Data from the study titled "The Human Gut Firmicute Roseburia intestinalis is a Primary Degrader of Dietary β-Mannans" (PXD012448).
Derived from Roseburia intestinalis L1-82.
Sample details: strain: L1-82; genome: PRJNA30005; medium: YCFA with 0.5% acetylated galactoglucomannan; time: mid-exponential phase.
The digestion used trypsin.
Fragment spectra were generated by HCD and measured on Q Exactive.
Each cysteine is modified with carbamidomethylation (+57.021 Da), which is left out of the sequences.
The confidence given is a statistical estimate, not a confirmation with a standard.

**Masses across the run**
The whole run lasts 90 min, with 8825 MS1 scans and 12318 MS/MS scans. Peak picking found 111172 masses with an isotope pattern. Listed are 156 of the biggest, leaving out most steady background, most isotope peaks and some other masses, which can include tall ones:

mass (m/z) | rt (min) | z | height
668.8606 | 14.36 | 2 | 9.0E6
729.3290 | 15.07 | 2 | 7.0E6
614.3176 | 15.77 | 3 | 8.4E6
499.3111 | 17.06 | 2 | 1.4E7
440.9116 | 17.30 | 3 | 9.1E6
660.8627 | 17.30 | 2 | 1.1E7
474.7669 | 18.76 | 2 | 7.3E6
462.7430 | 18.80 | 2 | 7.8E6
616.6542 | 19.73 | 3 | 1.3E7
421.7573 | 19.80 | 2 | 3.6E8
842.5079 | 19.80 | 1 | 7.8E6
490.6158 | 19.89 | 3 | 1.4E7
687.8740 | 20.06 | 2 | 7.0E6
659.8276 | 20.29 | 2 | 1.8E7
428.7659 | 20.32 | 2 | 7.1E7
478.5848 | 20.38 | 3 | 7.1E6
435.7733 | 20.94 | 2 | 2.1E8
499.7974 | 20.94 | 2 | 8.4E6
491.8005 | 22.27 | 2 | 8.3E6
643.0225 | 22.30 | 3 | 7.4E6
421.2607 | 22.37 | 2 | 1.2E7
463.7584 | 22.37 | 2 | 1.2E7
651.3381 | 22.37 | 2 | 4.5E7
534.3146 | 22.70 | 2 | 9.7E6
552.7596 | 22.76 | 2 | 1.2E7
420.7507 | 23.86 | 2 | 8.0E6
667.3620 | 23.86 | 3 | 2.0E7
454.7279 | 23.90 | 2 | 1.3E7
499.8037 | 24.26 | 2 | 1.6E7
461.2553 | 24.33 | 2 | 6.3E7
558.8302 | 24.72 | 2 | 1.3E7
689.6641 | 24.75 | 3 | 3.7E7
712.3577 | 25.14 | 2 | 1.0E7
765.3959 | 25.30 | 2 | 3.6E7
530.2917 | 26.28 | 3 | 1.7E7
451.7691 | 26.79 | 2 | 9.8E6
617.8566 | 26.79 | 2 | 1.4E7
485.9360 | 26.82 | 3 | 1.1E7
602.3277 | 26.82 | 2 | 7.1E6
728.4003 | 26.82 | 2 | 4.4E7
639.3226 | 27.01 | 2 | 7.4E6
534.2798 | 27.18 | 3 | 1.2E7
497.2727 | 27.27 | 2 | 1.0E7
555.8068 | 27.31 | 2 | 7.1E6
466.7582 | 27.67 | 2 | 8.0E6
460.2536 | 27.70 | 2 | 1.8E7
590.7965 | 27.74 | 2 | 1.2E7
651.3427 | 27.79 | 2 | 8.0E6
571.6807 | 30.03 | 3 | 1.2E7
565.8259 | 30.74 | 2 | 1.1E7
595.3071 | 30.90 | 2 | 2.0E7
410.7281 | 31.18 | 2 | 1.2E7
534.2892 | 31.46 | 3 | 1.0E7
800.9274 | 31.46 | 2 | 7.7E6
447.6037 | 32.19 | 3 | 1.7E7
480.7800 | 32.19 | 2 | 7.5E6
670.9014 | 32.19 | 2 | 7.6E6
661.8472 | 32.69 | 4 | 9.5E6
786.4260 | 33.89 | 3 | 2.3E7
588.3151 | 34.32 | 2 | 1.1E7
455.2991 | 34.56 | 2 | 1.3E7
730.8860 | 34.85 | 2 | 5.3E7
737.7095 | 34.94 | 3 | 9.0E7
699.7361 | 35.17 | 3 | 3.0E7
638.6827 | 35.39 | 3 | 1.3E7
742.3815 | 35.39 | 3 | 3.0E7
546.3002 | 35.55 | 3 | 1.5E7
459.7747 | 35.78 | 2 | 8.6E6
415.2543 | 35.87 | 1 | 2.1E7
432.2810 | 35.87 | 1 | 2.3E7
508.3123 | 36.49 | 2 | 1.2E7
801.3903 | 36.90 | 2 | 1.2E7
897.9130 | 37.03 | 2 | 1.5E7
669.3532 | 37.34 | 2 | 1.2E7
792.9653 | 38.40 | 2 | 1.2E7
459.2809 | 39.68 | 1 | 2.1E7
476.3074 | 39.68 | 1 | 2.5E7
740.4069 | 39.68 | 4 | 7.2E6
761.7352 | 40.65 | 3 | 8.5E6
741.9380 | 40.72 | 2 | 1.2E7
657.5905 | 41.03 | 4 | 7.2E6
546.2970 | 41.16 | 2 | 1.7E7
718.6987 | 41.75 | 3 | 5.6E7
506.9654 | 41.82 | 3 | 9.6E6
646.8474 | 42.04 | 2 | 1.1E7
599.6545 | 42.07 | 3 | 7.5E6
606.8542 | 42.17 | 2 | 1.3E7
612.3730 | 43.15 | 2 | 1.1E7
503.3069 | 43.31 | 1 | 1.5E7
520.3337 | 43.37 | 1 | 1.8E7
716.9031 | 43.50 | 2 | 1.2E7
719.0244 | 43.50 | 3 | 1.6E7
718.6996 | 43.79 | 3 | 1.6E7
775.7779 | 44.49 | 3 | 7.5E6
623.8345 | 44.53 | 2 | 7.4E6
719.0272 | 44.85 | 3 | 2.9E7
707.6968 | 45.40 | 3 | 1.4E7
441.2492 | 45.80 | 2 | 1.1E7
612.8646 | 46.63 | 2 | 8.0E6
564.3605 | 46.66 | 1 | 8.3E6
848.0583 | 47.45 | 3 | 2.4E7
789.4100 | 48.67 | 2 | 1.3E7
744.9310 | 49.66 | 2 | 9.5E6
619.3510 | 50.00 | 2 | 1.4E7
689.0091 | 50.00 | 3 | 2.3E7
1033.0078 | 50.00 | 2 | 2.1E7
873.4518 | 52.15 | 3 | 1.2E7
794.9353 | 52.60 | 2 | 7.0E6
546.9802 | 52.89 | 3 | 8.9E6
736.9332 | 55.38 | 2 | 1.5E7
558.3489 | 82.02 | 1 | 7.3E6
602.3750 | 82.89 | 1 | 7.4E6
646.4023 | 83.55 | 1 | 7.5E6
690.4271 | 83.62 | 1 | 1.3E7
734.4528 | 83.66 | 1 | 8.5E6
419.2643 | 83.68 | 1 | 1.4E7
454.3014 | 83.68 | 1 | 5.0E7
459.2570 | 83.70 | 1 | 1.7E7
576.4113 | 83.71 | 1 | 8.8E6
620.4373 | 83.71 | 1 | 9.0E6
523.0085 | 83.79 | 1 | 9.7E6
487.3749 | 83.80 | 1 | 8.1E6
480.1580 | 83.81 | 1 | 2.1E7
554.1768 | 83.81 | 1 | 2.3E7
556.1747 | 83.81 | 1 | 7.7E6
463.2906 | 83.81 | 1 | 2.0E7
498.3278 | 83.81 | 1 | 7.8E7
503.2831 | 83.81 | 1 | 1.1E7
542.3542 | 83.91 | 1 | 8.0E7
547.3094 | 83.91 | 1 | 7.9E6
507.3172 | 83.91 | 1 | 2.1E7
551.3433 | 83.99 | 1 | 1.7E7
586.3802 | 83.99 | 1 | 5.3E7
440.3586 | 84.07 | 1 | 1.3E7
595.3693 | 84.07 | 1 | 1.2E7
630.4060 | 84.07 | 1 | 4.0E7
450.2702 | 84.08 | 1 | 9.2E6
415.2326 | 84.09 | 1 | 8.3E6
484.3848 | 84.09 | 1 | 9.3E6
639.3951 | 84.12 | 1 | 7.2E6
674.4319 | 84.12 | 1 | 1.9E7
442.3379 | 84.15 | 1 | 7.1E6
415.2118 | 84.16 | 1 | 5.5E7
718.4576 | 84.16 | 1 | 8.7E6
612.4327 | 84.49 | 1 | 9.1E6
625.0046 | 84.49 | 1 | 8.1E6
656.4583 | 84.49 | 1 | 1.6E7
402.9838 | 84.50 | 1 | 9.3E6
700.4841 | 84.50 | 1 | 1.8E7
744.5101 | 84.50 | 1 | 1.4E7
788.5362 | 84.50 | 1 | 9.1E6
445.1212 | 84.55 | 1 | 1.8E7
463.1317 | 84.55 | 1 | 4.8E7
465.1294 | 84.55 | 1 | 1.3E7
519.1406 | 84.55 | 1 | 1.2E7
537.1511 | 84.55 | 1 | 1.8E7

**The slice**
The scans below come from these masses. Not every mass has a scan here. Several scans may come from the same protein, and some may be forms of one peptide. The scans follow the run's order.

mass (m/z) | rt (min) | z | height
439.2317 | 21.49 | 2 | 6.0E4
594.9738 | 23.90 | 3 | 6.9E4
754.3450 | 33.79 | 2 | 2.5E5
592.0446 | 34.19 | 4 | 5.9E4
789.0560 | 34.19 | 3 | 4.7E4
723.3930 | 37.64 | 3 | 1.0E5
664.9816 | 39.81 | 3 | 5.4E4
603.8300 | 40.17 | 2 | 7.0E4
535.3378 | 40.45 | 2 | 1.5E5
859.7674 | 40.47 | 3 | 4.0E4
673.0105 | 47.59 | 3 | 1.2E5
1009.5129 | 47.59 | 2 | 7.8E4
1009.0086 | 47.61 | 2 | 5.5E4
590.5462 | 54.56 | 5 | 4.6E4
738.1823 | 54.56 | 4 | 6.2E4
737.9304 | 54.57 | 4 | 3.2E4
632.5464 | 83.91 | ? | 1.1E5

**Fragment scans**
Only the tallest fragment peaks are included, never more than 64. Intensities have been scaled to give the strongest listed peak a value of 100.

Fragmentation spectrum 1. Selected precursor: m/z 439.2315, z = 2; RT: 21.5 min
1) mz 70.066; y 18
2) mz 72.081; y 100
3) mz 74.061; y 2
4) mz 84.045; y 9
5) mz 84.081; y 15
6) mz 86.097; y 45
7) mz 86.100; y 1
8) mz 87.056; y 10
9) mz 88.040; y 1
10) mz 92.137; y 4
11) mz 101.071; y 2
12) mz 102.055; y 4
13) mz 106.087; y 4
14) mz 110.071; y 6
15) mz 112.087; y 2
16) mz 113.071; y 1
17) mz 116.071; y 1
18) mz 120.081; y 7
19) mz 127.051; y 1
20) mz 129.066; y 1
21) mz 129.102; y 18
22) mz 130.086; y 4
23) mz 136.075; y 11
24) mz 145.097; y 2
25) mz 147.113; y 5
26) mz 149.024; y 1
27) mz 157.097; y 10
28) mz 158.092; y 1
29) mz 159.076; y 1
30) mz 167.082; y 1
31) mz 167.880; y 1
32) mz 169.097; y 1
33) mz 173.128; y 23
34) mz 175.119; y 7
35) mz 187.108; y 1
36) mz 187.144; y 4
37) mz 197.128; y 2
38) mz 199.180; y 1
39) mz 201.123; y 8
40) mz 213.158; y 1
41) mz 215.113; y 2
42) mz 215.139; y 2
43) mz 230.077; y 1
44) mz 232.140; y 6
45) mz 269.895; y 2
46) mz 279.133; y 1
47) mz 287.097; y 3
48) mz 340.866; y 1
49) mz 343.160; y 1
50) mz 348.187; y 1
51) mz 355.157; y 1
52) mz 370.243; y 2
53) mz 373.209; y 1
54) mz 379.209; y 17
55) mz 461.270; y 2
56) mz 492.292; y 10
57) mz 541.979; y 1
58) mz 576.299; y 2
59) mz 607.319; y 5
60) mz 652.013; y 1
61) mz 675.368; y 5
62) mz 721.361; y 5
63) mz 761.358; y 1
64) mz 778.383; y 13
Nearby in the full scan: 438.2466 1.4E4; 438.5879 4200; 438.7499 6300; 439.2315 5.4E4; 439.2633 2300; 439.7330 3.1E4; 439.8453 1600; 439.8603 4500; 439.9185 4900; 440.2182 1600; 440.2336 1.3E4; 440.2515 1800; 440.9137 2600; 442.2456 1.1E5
Candidates, best first: {"VGNDIFGR": "secure, 99%"}
Identified fragments:
| m/z | ion |
|---|---|
| 175.119 | y1 |
| 232.140 | y2 |
| 379.209 | y3 |
| 492.292 | y4 |
| 607.319 | y5 |
| 721.361 | y6 |
| 778.383 | y7 |
| 157.097 | b2 |
| 158.092 | y1-NH3 |
| 215.113 | y2-NH3 |
| 761.358 | y7-NH3 |
| 129.102 | a2 |
| 230.077 | ND internal |
| 287.097 | GND internal |
| 343.160 | NDI internal |
| 72.081 | immonium V |
| 86.097 | immonium L/I |
| 87.056 | immonium N |
| 88.040 | immonium D |
| 112.087 | immonium R-NH3 |
| 120.081 | immonium F |

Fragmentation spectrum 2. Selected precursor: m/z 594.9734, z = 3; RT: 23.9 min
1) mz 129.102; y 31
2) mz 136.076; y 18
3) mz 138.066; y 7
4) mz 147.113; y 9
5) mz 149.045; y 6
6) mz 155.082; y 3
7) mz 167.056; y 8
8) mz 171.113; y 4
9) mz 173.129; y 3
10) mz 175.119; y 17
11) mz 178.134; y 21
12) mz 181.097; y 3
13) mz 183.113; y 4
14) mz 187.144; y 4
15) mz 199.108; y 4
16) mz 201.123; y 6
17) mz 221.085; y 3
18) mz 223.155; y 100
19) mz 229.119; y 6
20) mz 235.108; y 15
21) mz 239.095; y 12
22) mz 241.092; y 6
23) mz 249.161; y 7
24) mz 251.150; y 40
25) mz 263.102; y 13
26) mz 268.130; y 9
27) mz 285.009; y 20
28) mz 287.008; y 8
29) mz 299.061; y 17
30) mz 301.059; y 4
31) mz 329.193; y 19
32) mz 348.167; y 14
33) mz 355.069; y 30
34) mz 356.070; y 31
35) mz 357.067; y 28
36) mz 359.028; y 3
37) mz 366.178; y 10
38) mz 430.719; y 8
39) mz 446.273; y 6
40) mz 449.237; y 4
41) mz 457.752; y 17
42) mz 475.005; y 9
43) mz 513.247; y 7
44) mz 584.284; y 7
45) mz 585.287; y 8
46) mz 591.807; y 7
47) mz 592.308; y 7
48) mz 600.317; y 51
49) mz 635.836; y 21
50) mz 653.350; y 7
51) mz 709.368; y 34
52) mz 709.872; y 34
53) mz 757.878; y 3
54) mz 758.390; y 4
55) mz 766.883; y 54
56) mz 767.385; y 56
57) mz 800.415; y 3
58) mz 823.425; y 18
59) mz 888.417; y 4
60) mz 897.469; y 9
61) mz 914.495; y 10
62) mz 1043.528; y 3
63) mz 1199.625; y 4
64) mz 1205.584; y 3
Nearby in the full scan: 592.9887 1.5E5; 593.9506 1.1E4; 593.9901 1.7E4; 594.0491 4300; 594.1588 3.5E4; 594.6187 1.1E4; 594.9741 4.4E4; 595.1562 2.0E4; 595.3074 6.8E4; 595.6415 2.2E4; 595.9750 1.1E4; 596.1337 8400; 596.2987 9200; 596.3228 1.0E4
Candidates, best first: unidentified

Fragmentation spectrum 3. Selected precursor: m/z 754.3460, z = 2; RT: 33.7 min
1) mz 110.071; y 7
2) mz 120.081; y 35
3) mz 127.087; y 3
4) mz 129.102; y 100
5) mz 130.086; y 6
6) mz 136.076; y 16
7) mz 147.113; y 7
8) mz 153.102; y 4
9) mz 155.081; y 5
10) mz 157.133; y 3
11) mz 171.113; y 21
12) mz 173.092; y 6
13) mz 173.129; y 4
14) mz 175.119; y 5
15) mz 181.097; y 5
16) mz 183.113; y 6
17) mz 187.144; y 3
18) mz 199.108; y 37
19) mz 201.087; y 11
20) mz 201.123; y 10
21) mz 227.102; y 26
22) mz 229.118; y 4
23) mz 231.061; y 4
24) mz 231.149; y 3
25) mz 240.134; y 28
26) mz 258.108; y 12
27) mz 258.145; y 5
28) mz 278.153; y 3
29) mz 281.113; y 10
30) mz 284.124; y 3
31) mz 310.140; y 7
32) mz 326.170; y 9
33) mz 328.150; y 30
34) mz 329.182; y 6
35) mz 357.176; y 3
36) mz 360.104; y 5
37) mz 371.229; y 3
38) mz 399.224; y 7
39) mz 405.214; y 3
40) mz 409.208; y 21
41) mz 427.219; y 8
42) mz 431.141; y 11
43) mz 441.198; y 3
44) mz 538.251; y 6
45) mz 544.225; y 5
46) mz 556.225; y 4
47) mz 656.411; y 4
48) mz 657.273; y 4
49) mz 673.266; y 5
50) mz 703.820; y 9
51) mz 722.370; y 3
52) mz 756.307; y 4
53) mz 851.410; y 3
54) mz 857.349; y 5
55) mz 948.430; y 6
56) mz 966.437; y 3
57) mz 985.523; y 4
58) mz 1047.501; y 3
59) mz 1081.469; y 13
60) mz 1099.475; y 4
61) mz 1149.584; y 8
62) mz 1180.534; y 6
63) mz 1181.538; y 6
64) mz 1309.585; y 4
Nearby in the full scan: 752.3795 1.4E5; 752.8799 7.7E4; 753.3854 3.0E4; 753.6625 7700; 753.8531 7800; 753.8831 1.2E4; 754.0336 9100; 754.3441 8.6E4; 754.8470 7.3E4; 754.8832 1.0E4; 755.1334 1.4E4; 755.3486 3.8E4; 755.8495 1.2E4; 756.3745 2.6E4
Candidates, best first: unknown

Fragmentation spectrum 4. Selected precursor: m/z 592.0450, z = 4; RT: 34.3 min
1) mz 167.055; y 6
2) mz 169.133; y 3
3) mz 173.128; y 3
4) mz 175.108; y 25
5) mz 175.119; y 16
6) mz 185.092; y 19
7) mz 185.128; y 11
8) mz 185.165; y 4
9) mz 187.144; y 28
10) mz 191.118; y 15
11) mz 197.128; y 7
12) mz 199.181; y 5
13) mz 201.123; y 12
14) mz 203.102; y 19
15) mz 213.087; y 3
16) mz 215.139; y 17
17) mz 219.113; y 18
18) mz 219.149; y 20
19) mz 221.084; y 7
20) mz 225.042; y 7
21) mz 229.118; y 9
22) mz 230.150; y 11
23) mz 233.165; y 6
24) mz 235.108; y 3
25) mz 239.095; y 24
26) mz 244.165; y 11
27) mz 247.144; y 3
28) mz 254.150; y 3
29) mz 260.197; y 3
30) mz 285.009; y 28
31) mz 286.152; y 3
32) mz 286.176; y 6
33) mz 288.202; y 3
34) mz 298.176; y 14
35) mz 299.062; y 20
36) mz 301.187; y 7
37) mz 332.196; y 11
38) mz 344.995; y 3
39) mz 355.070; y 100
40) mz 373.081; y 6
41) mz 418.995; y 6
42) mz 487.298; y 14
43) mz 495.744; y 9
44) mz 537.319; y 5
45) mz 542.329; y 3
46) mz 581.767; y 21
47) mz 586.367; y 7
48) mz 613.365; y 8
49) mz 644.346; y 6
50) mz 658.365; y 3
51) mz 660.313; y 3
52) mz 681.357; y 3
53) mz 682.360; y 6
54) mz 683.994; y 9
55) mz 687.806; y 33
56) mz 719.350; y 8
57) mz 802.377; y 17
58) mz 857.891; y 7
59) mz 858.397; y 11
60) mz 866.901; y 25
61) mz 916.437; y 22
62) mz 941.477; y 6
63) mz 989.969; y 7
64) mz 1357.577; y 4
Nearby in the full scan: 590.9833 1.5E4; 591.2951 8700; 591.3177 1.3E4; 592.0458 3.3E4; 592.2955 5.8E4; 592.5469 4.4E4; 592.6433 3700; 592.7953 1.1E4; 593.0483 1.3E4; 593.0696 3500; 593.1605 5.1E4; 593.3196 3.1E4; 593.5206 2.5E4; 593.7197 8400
Candidates, best first: {"TTLAFVETKPDGDRDFSFYR": "secure, 99%"}
Identified fragments:
| m/z | ion |
|---|---|
| 175.119 | y1 |
| 719.350 | y5 |
| 495.744 | y7++ |
| 581.767 | y9++ |
| 687.806 | y11++ |
| 802.377 | y13++ |
| 866.901 | y14++ |
| 916.437 | y15++ |
| 989.969 | y16++ |
| 660.313 | y16+++ |
| 683.994 | y17+++ |
| 203.102 | b2 |
| 1357.577 | y11-NH3 |
| 857.891 | y14-H2O++ |
| 185.092 | b2-H2O |
| 298.176 | b3-H2O |
| 175.108 | a2 |
| 286.176 | TLA internal |
| 332.196 | LAF internal |
| 858.397 | y14-H2O++ isotope |

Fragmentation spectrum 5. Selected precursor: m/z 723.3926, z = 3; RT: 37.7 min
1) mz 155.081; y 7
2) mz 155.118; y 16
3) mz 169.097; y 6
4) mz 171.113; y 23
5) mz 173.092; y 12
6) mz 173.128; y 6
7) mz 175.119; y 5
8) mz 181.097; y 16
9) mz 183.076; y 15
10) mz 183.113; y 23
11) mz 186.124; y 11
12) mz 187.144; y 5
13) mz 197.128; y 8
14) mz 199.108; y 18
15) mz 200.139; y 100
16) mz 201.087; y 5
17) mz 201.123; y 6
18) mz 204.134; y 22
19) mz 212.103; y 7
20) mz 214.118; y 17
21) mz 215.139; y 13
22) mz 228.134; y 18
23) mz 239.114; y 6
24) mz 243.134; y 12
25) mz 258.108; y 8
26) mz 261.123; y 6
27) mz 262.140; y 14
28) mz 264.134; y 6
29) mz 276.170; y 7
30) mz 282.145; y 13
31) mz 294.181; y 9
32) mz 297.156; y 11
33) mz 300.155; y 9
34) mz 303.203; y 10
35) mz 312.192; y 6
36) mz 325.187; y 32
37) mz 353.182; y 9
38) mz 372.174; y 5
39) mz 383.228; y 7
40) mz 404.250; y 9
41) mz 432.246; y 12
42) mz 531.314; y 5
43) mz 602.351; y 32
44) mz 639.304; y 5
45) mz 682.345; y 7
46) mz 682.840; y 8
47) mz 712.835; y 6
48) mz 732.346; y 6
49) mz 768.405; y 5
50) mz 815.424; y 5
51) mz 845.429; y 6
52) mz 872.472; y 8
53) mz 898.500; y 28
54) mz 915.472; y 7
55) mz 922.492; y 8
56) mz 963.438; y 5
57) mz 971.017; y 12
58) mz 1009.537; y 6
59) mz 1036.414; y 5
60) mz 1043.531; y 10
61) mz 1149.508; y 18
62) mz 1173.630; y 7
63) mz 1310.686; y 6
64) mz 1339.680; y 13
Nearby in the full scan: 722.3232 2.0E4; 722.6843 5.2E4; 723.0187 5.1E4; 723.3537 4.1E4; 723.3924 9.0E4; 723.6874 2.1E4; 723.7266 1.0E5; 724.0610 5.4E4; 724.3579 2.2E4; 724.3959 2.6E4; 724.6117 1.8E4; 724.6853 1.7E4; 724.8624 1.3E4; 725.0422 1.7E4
Candidates, best first: {"NLPTLAFTHFQPAQPTTVGK": "secure, 99%"}
Identified fragments:
| m/z | ion |
|---|---|
| 204.134 | y2 |
| 303.203 | y3 |
| 404.250 | y4 |
| 602.351 | y6 |
| 898.500 | y9 |
| 1173.630 | y11 |
| 1310.686 | y12 |
| 815.424 | y15++ |
| 922.492 | y17++ |
| 971.017 | y18++ |
| 228.134 | b2 |
| 325.187 | b3 |
| 186.124 | y2-H2O |
| 1009.537 | y10-NH3 |
| 200.139 | a2 |
| 282.145 | PTT-H2O internal |
| 294.181 | LPT-H2O internal |
| 297.156 | QPA internal |
| 300.155 | PTT internal |
| 312.192 | LPT internal |
| 383.228 | PTLA internal |
Further peaks fit a co-eluting peptide: EAGIELEFKGEGMDEVGIDK (3+, m/z 722.69): b2 201.087, b3 258.108, y2 262.140, y4 432.246, y5 531.314, y11 1149.508

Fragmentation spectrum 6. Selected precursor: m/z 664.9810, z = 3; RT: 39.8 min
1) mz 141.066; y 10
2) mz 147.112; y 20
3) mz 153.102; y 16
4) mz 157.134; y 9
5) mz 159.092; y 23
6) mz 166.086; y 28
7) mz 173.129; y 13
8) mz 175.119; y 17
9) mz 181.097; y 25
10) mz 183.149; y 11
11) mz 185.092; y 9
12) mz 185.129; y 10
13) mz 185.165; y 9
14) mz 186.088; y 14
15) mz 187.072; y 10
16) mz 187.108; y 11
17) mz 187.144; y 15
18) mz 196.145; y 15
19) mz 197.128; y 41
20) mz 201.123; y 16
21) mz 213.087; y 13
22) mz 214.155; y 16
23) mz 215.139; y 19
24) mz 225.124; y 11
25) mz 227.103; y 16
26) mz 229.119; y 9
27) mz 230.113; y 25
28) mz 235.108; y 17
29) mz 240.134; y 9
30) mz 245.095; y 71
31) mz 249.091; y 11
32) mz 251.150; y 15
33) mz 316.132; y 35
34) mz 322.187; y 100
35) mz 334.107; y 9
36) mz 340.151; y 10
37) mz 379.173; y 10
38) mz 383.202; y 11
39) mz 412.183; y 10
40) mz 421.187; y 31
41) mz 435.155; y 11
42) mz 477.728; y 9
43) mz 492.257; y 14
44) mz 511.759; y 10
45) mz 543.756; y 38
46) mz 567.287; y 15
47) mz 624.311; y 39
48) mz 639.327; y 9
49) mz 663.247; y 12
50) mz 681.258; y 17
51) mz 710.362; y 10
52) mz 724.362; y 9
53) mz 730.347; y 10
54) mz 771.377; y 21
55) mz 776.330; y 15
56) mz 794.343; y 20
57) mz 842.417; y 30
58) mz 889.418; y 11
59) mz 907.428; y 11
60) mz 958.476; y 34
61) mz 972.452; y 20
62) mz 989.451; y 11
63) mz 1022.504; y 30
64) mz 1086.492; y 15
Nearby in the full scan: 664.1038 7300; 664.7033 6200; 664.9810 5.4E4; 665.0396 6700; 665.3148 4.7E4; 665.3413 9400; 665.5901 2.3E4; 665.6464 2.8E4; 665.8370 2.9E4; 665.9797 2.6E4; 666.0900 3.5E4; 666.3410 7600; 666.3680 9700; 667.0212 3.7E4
Candidates, best first: unassigned

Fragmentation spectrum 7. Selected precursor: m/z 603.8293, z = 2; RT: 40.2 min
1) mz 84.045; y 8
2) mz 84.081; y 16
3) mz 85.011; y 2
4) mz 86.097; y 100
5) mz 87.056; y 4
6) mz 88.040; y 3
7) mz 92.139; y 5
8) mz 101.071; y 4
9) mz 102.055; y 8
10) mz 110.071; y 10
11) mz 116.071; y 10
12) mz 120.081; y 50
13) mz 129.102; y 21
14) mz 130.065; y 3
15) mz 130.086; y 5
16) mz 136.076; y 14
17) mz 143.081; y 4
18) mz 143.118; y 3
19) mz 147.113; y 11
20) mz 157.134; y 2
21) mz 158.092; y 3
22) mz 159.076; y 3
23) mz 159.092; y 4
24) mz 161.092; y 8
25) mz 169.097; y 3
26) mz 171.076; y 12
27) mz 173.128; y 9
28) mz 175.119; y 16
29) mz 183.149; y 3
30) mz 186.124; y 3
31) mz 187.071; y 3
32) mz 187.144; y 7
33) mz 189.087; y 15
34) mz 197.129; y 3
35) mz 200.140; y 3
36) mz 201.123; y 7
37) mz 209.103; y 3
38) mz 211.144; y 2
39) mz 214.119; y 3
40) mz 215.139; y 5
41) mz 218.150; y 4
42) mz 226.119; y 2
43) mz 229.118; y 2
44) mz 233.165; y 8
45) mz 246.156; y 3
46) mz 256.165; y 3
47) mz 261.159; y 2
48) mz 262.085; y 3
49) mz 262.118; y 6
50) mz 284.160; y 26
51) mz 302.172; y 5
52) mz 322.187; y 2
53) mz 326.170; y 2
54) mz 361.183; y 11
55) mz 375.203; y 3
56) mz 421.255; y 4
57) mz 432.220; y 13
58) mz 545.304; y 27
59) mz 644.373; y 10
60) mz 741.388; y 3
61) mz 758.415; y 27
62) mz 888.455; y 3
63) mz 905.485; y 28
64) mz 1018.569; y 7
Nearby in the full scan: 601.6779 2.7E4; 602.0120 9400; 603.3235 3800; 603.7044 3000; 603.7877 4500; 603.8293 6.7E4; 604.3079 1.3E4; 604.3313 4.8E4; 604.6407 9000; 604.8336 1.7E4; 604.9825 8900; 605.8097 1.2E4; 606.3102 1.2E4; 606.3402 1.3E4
Candidates, best first: {"STLFNVLAGER": "secure, 99%"}
Identified fragments:
| m/z | ion |
|---|---|
| 175.119 | y1 |
| 361.183 | y3 |
| 432.220 | y4 |
| 545.304 | y5 |
| 644.373 | y6 |
| 758.415 | y7 |
| 905.485 | y8 |
| 1018.569 | y9 |
| 189.087 | b2 |
| 302.172 | b3 |
| 158.092 | y1-NH3 |
| 741.388 | y7-NH3 |
| 888.455 | y8-NH3 |
| 171.076 | b2-H2O |
| 284.160 | b3-H2O |
| 161.092 | a2 |
| 159.076 | GE-CO internal |
| 186.124 | NV-CO internal |
| 187.071 | GE internal |
| 187.144 | TL-CO internal |
| 197.129 | TL-H2O internal |
| 214.119 | NV internal |
| 215.139 | TL internal |
| 233.165 | LF-CO internal |
| 261.159 | LF internal |
| 262.118 | FN internal |
| 375.203 | LFN internal |
| 84.045 | immonium E-H2O |
| 86.097 | immonium L/I |
| 87.056 | immonium N |
| 102.055 | immonium E |
| 120.081 | immonium F |

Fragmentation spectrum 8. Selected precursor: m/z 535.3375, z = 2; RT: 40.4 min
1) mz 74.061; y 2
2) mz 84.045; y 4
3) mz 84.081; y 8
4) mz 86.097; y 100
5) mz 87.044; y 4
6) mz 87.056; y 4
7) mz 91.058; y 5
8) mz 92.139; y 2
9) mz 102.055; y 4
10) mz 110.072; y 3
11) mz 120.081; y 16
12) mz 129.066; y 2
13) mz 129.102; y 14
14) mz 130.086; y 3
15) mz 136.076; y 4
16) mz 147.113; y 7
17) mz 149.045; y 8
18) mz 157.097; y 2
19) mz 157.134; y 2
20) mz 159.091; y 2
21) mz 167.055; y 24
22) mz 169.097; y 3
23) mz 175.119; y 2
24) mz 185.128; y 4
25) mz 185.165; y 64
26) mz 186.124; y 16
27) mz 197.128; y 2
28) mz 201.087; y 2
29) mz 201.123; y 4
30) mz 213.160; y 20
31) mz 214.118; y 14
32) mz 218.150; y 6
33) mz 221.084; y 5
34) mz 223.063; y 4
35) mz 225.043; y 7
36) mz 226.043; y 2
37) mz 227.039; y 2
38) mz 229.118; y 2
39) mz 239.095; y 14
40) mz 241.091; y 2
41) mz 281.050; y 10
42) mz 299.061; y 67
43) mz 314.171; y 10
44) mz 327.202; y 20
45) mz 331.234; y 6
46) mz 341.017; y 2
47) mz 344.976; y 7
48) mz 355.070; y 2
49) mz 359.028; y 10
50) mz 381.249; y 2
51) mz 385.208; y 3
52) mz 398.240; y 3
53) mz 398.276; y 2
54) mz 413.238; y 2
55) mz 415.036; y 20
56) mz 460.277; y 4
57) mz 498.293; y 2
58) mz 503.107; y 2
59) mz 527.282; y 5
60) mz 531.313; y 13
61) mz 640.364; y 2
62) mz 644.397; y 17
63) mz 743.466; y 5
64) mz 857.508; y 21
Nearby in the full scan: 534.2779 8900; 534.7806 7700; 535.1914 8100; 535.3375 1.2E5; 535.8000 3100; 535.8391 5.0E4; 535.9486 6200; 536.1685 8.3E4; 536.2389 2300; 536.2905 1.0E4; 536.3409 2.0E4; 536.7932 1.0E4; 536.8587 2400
Candidates, best first: {"LVNVIAELAK": "secure, 99%"}
Identified fragments:
| m/z | ion |
|---|---|
| 147.113 | y1 |
| 218.150 | y2 |
| 331.234 | y3 |
| 460.277 | y4 |
| 531.313 | y5 |
| 644.397 | y6 |
| 743.466 | y7 |
| 857.508 | y8 |
| 213.160 | b2 |
| 327.202 | b3 |
| 129.102 | y1-H2O |
| 130.086 | y1-NH3 |
| 201.123 | y2-NH3 |
| 185.165 | a2 |
| 157.134 | IA-CO internal |
| 185.128 | IA internal |
| 186.124 | VN-CO internal |
| 201.087 | AE internal |
| 214.118 | VN internal |
| 314.171 | IAE internal |
| 385.208 | AELA internal |
| 398.240 | NVIA internal |
| 413.238 | VIAE internal |
| 84.045 | immonium E-H2O |
| 84.081 | immonium K-NH3 |
| 86.097 | immonium L/I |
| 87.056 | immonium N |
| 102.055 | immonium E |

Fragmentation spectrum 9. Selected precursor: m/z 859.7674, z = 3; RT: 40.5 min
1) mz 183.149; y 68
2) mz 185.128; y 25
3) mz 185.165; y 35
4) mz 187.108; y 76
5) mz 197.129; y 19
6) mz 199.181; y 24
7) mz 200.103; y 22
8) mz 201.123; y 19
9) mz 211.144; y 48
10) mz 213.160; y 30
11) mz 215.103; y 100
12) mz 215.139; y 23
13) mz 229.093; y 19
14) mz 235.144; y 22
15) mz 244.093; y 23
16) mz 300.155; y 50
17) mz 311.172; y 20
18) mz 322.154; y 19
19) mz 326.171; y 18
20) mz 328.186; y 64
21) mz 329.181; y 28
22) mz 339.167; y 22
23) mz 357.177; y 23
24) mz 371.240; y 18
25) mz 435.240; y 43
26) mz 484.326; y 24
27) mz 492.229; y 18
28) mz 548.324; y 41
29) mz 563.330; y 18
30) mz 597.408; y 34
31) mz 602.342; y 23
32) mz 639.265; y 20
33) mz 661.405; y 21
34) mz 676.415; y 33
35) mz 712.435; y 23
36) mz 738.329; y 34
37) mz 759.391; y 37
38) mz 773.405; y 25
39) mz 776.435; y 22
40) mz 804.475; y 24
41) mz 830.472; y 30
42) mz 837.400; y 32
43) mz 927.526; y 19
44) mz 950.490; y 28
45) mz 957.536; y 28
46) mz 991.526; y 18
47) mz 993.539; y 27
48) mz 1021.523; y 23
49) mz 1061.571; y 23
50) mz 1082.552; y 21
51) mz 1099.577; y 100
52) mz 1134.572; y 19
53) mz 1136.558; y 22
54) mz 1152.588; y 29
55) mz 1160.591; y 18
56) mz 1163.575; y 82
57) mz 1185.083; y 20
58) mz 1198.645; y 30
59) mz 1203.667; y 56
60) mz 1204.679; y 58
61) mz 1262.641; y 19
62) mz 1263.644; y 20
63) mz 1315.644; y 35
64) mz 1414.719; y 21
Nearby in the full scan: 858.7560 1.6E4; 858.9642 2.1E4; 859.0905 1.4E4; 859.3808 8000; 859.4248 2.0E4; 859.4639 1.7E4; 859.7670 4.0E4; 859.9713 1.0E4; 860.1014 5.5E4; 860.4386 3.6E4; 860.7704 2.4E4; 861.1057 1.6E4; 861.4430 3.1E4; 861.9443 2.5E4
Candidates, best first: {"AAGIIHLGATSCYVGDNTDIILM(+15.99)R": "secure, 99%"}
Identified fragments:
| m/z | ion |
|---|---|
| 322.154 | y2 |
| 435.240 | y3 |
| 548.324 | y4 |
| 661.405 | y5 |
| 776.435 | y6 |
| 991.526 | y8 |
| 1163.575 | y10 |
| 1262.641 | y11 |
| 200.103 | b3 |
| 563.330 | b6 |
| 676.415 | b7 |
| 804.475 | b9 |
| 1152.588 | b12 |
| 1315.644 | b13 |
| 1414.719 | b14 |
| 371.240 | y3-CH4SO |
| 484.326 | y4-CH4SO |
| 597.408 | y5-CH4SO |
| 712.435 | y6-CH4SO |
| 927.526 | y8-CH4SO |
| 1099.577 | y10-CH4SO |
| 1198.645 | y11-CH4SO |
| 1134.572 | b12-H2O |
| 1263.644 | y11 isotope |

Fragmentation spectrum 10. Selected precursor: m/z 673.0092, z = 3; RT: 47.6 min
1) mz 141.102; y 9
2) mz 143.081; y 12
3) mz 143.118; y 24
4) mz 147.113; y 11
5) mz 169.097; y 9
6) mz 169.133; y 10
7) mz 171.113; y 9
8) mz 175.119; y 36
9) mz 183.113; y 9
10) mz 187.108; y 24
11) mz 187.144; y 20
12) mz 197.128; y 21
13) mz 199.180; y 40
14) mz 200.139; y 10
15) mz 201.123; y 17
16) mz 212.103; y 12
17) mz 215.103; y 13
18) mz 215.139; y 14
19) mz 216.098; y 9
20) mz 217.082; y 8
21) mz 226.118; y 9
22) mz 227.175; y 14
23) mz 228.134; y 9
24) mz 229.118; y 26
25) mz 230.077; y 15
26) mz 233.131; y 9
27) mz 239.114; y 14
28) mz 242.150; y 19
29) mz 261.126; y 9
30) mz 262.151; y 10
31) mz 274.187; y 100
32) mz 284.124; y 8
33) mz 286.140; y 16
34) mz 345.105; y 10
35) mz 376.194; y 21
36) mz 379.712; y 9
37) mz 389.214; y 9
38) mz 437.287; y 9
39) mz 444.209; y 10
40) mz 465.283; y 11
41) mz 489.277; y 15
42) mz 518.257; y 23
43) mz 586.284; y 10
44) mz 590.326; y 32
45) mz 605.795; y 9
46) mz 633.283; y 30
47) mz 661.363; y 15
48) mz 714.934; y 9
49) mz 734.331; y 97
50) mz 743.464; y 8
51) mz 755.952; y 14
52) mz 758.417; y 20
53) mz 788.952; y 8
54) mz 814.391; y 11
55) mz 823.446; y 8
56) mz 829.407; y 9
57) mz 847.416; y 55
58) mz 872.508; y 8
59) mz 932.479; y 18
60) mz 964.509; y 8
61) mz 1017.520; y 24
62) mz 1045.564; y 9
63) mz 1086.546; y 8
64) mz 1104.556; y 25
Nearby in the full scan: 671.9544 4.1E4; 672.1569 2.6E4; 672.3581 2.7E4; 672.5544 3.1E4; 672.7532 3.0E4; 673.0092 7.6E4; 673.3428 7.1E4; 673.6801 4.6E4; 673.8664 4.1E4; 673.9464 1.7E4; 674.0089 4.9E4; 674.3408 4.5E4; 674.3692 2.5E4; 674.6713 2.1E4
Candidates, best first: {"AAVESAGIDVSGLLTDEDVR": "secure, 99%"}
Identified fragments:
| m/z | ion |
|---|---|
| 175.119 | y1 |
| 274.187 | y2 |
| 389.214 | y3 |
| 518.257 | y4 |
| 633.283 | y5 |
| 734.331 | y6 |
| 847.416 | y7 |
| 1017.520 | y9 |
| 1104.556 | y10 |
| 143.081 | b2 |
| 242.150 | b3 |
| 586.284 | b7 |
| 814.391 | b9 |
| 829.407 | y7-H2O |
| 1086.546 | y10-H2O |
| 143.118 | AV-CO internal |
| 169.097 | VS-H2O internal |
| 171.113 | AV internal |
| 187.108 | VS internal |
| 187.144 | LT-CO internal |
| 197.128 | LT-H2O internal |
| 199.180 | LL-CO internal |
| 201.123 | VE-CO internal |
| 215.103 | DV internal |
| 215.139 | LT internal |
| 216.098 | SAG internal |
| 217.082 | ES internal |
| 227.175 | LL internal |
| 229.118 | VE internal |
| 286.140 | GID internal |

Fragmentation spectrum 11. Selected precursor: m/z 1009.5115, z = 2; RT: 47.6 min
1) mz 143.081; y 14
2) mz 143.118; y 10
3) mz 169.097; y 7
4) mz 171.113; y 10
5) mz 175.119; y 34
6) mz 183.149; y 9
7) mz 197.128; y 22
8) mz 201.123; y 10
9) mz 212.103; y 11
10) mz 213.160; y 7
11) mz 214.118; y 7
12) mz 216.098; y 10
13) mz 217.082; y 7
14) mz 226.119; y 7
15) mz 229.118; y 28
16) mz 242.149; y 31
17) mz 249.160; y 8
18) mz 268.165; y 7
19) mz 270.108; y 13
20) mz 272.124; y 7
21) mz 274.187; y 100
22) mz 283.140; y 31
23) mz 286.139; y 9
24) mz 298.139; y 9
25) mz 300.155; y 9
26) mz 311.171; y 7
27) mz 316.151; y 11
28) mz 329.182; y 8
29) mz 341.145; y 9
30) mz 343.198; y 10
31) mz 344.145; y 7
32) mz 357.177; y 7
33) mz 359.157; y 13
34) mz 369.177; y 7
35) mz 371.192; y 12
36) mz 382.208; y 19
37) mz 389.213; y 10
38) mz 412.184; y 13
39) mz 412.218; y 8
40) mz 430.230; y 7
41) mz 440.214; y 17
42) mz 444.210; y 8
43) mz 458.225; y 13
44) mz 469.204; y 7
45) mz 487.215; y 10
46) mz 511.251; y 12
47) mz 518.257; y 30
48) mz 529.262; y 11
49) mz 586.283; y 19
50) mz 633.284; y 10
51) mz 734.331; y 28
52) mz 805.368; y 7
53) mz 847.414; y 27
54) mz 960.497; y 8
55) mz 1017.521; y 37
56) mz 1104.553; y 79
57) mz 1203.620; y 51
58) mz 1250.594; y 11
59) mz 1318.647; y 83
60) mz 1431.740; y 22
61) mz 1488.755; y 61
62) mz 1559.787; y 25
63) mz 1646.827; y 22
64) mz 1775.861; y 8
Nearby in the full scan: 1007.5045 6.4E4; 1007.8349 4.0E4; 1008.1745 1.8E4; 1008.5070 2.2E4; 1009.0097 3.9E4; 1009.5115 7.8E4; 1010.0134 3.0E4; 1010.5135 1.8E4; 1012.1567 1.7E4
Candidates, best first: {"AAVESAGIDVSGLLTDEDVR picked at isotope +1": "secure, 99%"}
Identified fragments:
| m/z | ion |
|---|---|
| 175.119 | y1 |
| 274.187 | y2 |
| 389.213 | y3 |
| 518.257 | y4 |
| 633.284 | y5 |
| 734.331 | y6 |
| 847.414 | y7 |
| 960.497 | y8 |
| 1017.521 | y9 |
| 1104.553 | y10 |
| 1203.620 | y11 |
| 1318.647 | y12 |
| 1431.740 | y13 |
| 1488.755 | y14 |
| 1559.787 | y15 |
| 1646.827 | y16 |
| 1775.861 | y17 |
| 143.081 | b2 |
| 242.149 | b3 |
| 371.192 | b4 |
| 458.225 | b5 |
| 529.262 | b6 |
| 586.283 | b7 |
| 440.214 | b5-H2O |
| 511.251 | b6-H2O |
| 343.198 | a4 |
| 430.230 | a5 |
| 143.118 | AV-CO internal |
| 171.113 | AV internal |
| 201.123 | VE-CO internal |
| 216.098 | SAG internal |
| 217.082 | ES internal |
| 229.118 | VE internal |
| 286.139 | GID internal |
| 298.139 | VES-H2O internal |
| 300.155 | AVE internal |
| 316.151 | VES internal |
| 329.182 | SAGI internal |
| 344.145 | EDV internal |
| 357.177 | AGID internal |
| 359.157 | DVSG internal |

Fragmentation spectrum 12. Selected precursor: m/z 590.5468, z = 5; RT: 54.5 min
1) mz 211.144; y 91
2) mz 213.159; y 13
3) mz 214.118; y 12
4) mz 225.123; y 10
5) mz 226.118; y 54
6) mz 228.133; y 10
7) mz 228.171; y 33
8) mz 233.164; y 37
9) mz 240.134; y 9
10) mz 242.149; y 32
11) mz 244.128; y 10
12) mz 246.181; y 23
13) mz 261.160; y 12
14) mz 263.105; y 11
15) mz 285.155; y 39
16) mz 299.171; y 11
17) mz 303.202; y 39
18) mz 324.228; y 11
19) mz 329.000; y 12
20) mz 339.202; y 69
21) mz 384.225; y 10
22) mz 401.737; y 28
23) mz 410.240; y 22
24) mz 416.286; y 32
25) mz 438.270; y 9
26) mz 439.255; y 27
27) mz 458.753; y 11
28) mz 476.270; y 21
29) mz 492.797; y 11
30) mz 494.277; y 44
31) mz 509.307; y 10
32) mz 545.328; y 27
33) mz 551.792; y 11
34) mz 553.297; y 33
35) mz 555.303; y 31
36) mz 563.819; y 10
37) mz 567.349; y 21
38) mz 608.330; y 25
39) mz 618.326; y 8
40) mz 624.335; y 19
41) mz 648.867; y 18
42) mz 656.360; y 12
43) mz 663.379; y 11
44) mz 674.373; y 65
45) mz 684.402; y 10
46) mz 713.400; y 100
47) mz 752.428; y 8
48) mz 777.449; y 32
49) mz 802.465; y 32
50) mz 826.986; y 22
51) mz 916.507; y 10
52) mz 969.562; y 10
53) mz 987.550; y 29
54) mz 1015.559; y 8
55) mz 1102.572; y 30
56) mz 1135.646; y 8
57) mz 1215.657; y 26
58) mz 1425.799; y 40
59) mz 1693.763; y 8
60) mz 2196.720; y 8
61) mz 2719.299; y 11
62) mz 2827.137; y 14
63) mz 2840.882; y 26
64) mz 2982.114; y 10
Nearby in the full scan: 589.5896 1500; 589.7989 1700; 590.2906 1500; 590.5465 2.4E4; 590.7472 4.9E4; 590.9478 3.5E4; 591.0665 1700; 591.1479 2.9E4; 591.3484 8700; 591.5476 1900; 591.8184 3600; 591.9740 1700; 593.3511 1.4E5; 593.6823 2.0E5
Candidates, best first: {"APIQVDKFIANVVKPILDANKEELGVK": "secure, 99%"}
Identified fragments:
| m/z | ion |
|---|---|
| 246.181 | y2 |
| 303.202 | y3 |
| 416.286 | y4 |
| 545.328 | y5 |
| 674.373 | y6 |
| 802.465 | y7 |
| 401.737 | y7++ |
| 916.507 | y8 |
| 458.753 | y8++ |
| 987.550 | y9 |
| 494.277 | y9++ |
| 1102.572 | y10 |
| 551.792 | y10++ |
| 1215.657 | y11 |
| 608.330 | y11++ |
| 1425.799 | y13 |
| 713.400 | y13++ |
| 777.449 | y14++ |
| 826.986 | y15++ |
| 410.240 | b4 |
| 509.307 | b5 |
| 624.335 | b6 |
| 752.428 | b7 |
| 648.867 | b12++ |
| 228.171 | y2-H2O |
| 656.360 | y6-H2O |
| 211.144 | PI internal |
| 214.118 | NV internal |
| 228.133 | QV internal |
| 233.164 | FI-CO internal |
| 242.149 | IQ internal |
| 244.128 | DK internal |
| 261.160 | FI internal |
| 285.155 | ANV internal |
| 299.171 | IAN internal |
| 324.228 | PIL internal |
| 339.202 | PIQ internal |
| 384.225 | ANVV internal |
| 438.270 | PIQV internal |
| 439.255 | PILD internal |
| 553.297 | PIQVD internal |

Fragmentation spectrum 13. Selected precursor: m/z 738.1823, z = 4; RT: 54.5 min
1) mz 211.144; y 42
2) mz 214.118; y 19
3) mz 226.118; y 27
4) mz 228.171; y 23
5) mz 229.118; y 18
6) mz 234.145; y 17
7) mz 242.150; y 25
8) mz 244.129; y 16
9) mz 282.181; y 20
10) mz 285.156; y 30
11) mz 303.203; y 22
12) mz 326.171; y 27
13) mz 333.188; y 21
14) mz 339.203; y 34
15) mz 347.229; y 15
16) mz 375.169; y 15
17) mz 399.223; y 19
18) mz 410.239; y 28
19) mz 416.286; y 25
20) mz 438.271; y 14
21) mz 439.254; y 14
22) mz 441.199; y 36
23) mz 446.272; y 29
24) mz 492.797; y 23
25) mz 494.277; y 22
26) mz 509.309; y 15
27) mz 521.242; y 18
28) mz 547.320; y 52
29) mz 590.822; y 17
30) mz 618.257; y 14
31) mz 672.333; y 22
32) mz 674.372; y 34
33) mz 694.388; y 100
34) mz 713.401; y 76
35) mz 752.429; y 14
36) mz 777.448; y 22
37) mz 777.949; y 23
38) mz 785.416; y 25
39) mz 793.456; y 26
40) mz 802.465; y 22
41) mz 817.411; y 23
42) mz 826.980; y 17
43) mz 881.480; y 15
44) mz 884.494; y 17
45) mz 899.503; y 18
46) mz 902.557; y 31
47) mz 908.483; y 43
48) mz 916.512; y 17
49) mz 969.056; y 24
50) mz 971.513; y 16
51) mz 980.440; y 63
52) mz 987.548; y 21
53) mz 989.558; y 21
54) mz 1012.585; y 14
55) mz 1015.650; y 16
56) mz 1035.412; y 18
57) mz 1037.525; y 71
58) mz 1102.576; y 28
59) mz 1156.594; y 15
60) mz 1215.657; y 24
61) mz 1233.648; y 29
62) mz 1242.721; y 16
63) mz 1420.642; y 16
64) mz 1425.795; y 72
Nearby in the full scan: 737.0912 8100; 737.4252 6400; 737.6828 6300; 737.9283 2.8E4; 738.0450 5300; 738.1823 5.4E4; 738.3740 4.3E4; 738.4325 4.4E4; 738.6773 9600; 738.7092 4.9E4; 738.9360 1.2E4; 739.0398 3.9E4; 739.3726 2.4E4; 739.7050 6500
Candidates, best first: {"APIQVDKFIANVVKPILDANKEELGVK picked at isotope +1": "secure, 99%"}
Identified fragments:
| m/z | ion |
|---|---|
| 303.203 | y3 |
| 416.286 | y4 |
| 674.372 | y6 |
| 802.465 | y7 |
| 916.512 | y8 |
| 987.548 | y9 |
| 494.277 | y9++ |
| 1102.576 | y10 |
| 1215.657 | y11 |
| 1425.795 | y13 |
| 713.401 | y13++ |
| 777.448 | y14++ |
| 826.980 | y15++ |
| 969.056 | y18++ |
| 282.181 | b3 |
| 410.239 | b4 |
| 509.309 | b5 |
| 752.429 | b7 |
| 899.503 | b8 |
| 1012.585 | b9 |
| 228.171 | y2-H2O |
| 881.480 | b8-H2O |
| 590.822 | b11-NH3++ |
| 285.156 | ANV internal |
| 339.203 | PIQ internal |
| 399.223 | ELGV internal |
| 438.271 | PIQV internal |
| 439.254 | PILD internal |
| 777.949 | y14++ isotope |

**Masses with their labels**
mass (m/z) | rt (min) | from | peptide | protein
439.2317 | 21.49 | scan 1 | VGNDIFGR | scrK
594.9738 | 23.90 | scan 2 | unknown | -
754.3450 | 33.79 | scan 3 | unknown | -
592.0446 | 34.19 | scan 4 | TTLAFVETKPDGDRDFSFYR | scrK
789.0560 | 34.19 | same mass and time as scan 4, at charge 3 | TTLAFVETKPDGDRDFSFYR | scrK
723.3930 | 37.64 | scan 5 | NLPTLAFTHFQPAQPTTVGK | purB
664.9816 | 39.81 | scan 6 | unknown | -
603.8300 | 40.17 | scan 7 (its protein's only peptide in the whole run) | STLFNVLAGER | der (rests on one peptide)
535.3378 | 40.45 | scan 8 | LVNVIAELAK | purB
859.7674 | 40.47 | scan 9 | AAGIIHLGATSCYVGDNTDIILM(+15.99)R | purB
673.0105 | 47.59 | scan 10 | AAVESAGIDVSGLLTDEDVR | scrK
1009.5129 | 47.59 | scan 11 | AAVESAGIDVSGLLTDEDVR picked at isotope +1 | scrK
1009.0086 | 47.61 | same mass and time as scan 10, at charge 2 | AAVESAGIDVSGLLTDEDVR | scrK
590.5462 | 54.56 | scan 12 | APIQVDKFIANVVKPILDANKEELGVK | purB
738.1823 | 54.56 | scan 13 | APIQVDKFIANVVKPILDANKEELGVK picked at isotope +1 | purB
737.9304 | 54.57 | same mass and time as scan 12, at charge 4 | APIQVDKFIANVVKPILDANKEELGVK | purB
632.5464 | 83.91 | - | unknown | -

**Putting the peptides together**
- Scans 1, 4, 10 and 11: 3 peptides of Fructokinase (scrK, C7G9C4). These scans cover residues 58-65 and 69-108 of its 318 residues.
- Scans 5, 8, 9, 12 and 13: 4 peptides of Adenylosuccinate lyase (purB, C7GDM6). These scans cover residues 107-130, 140-149, 156-175 and 458-484 of its 489 residues.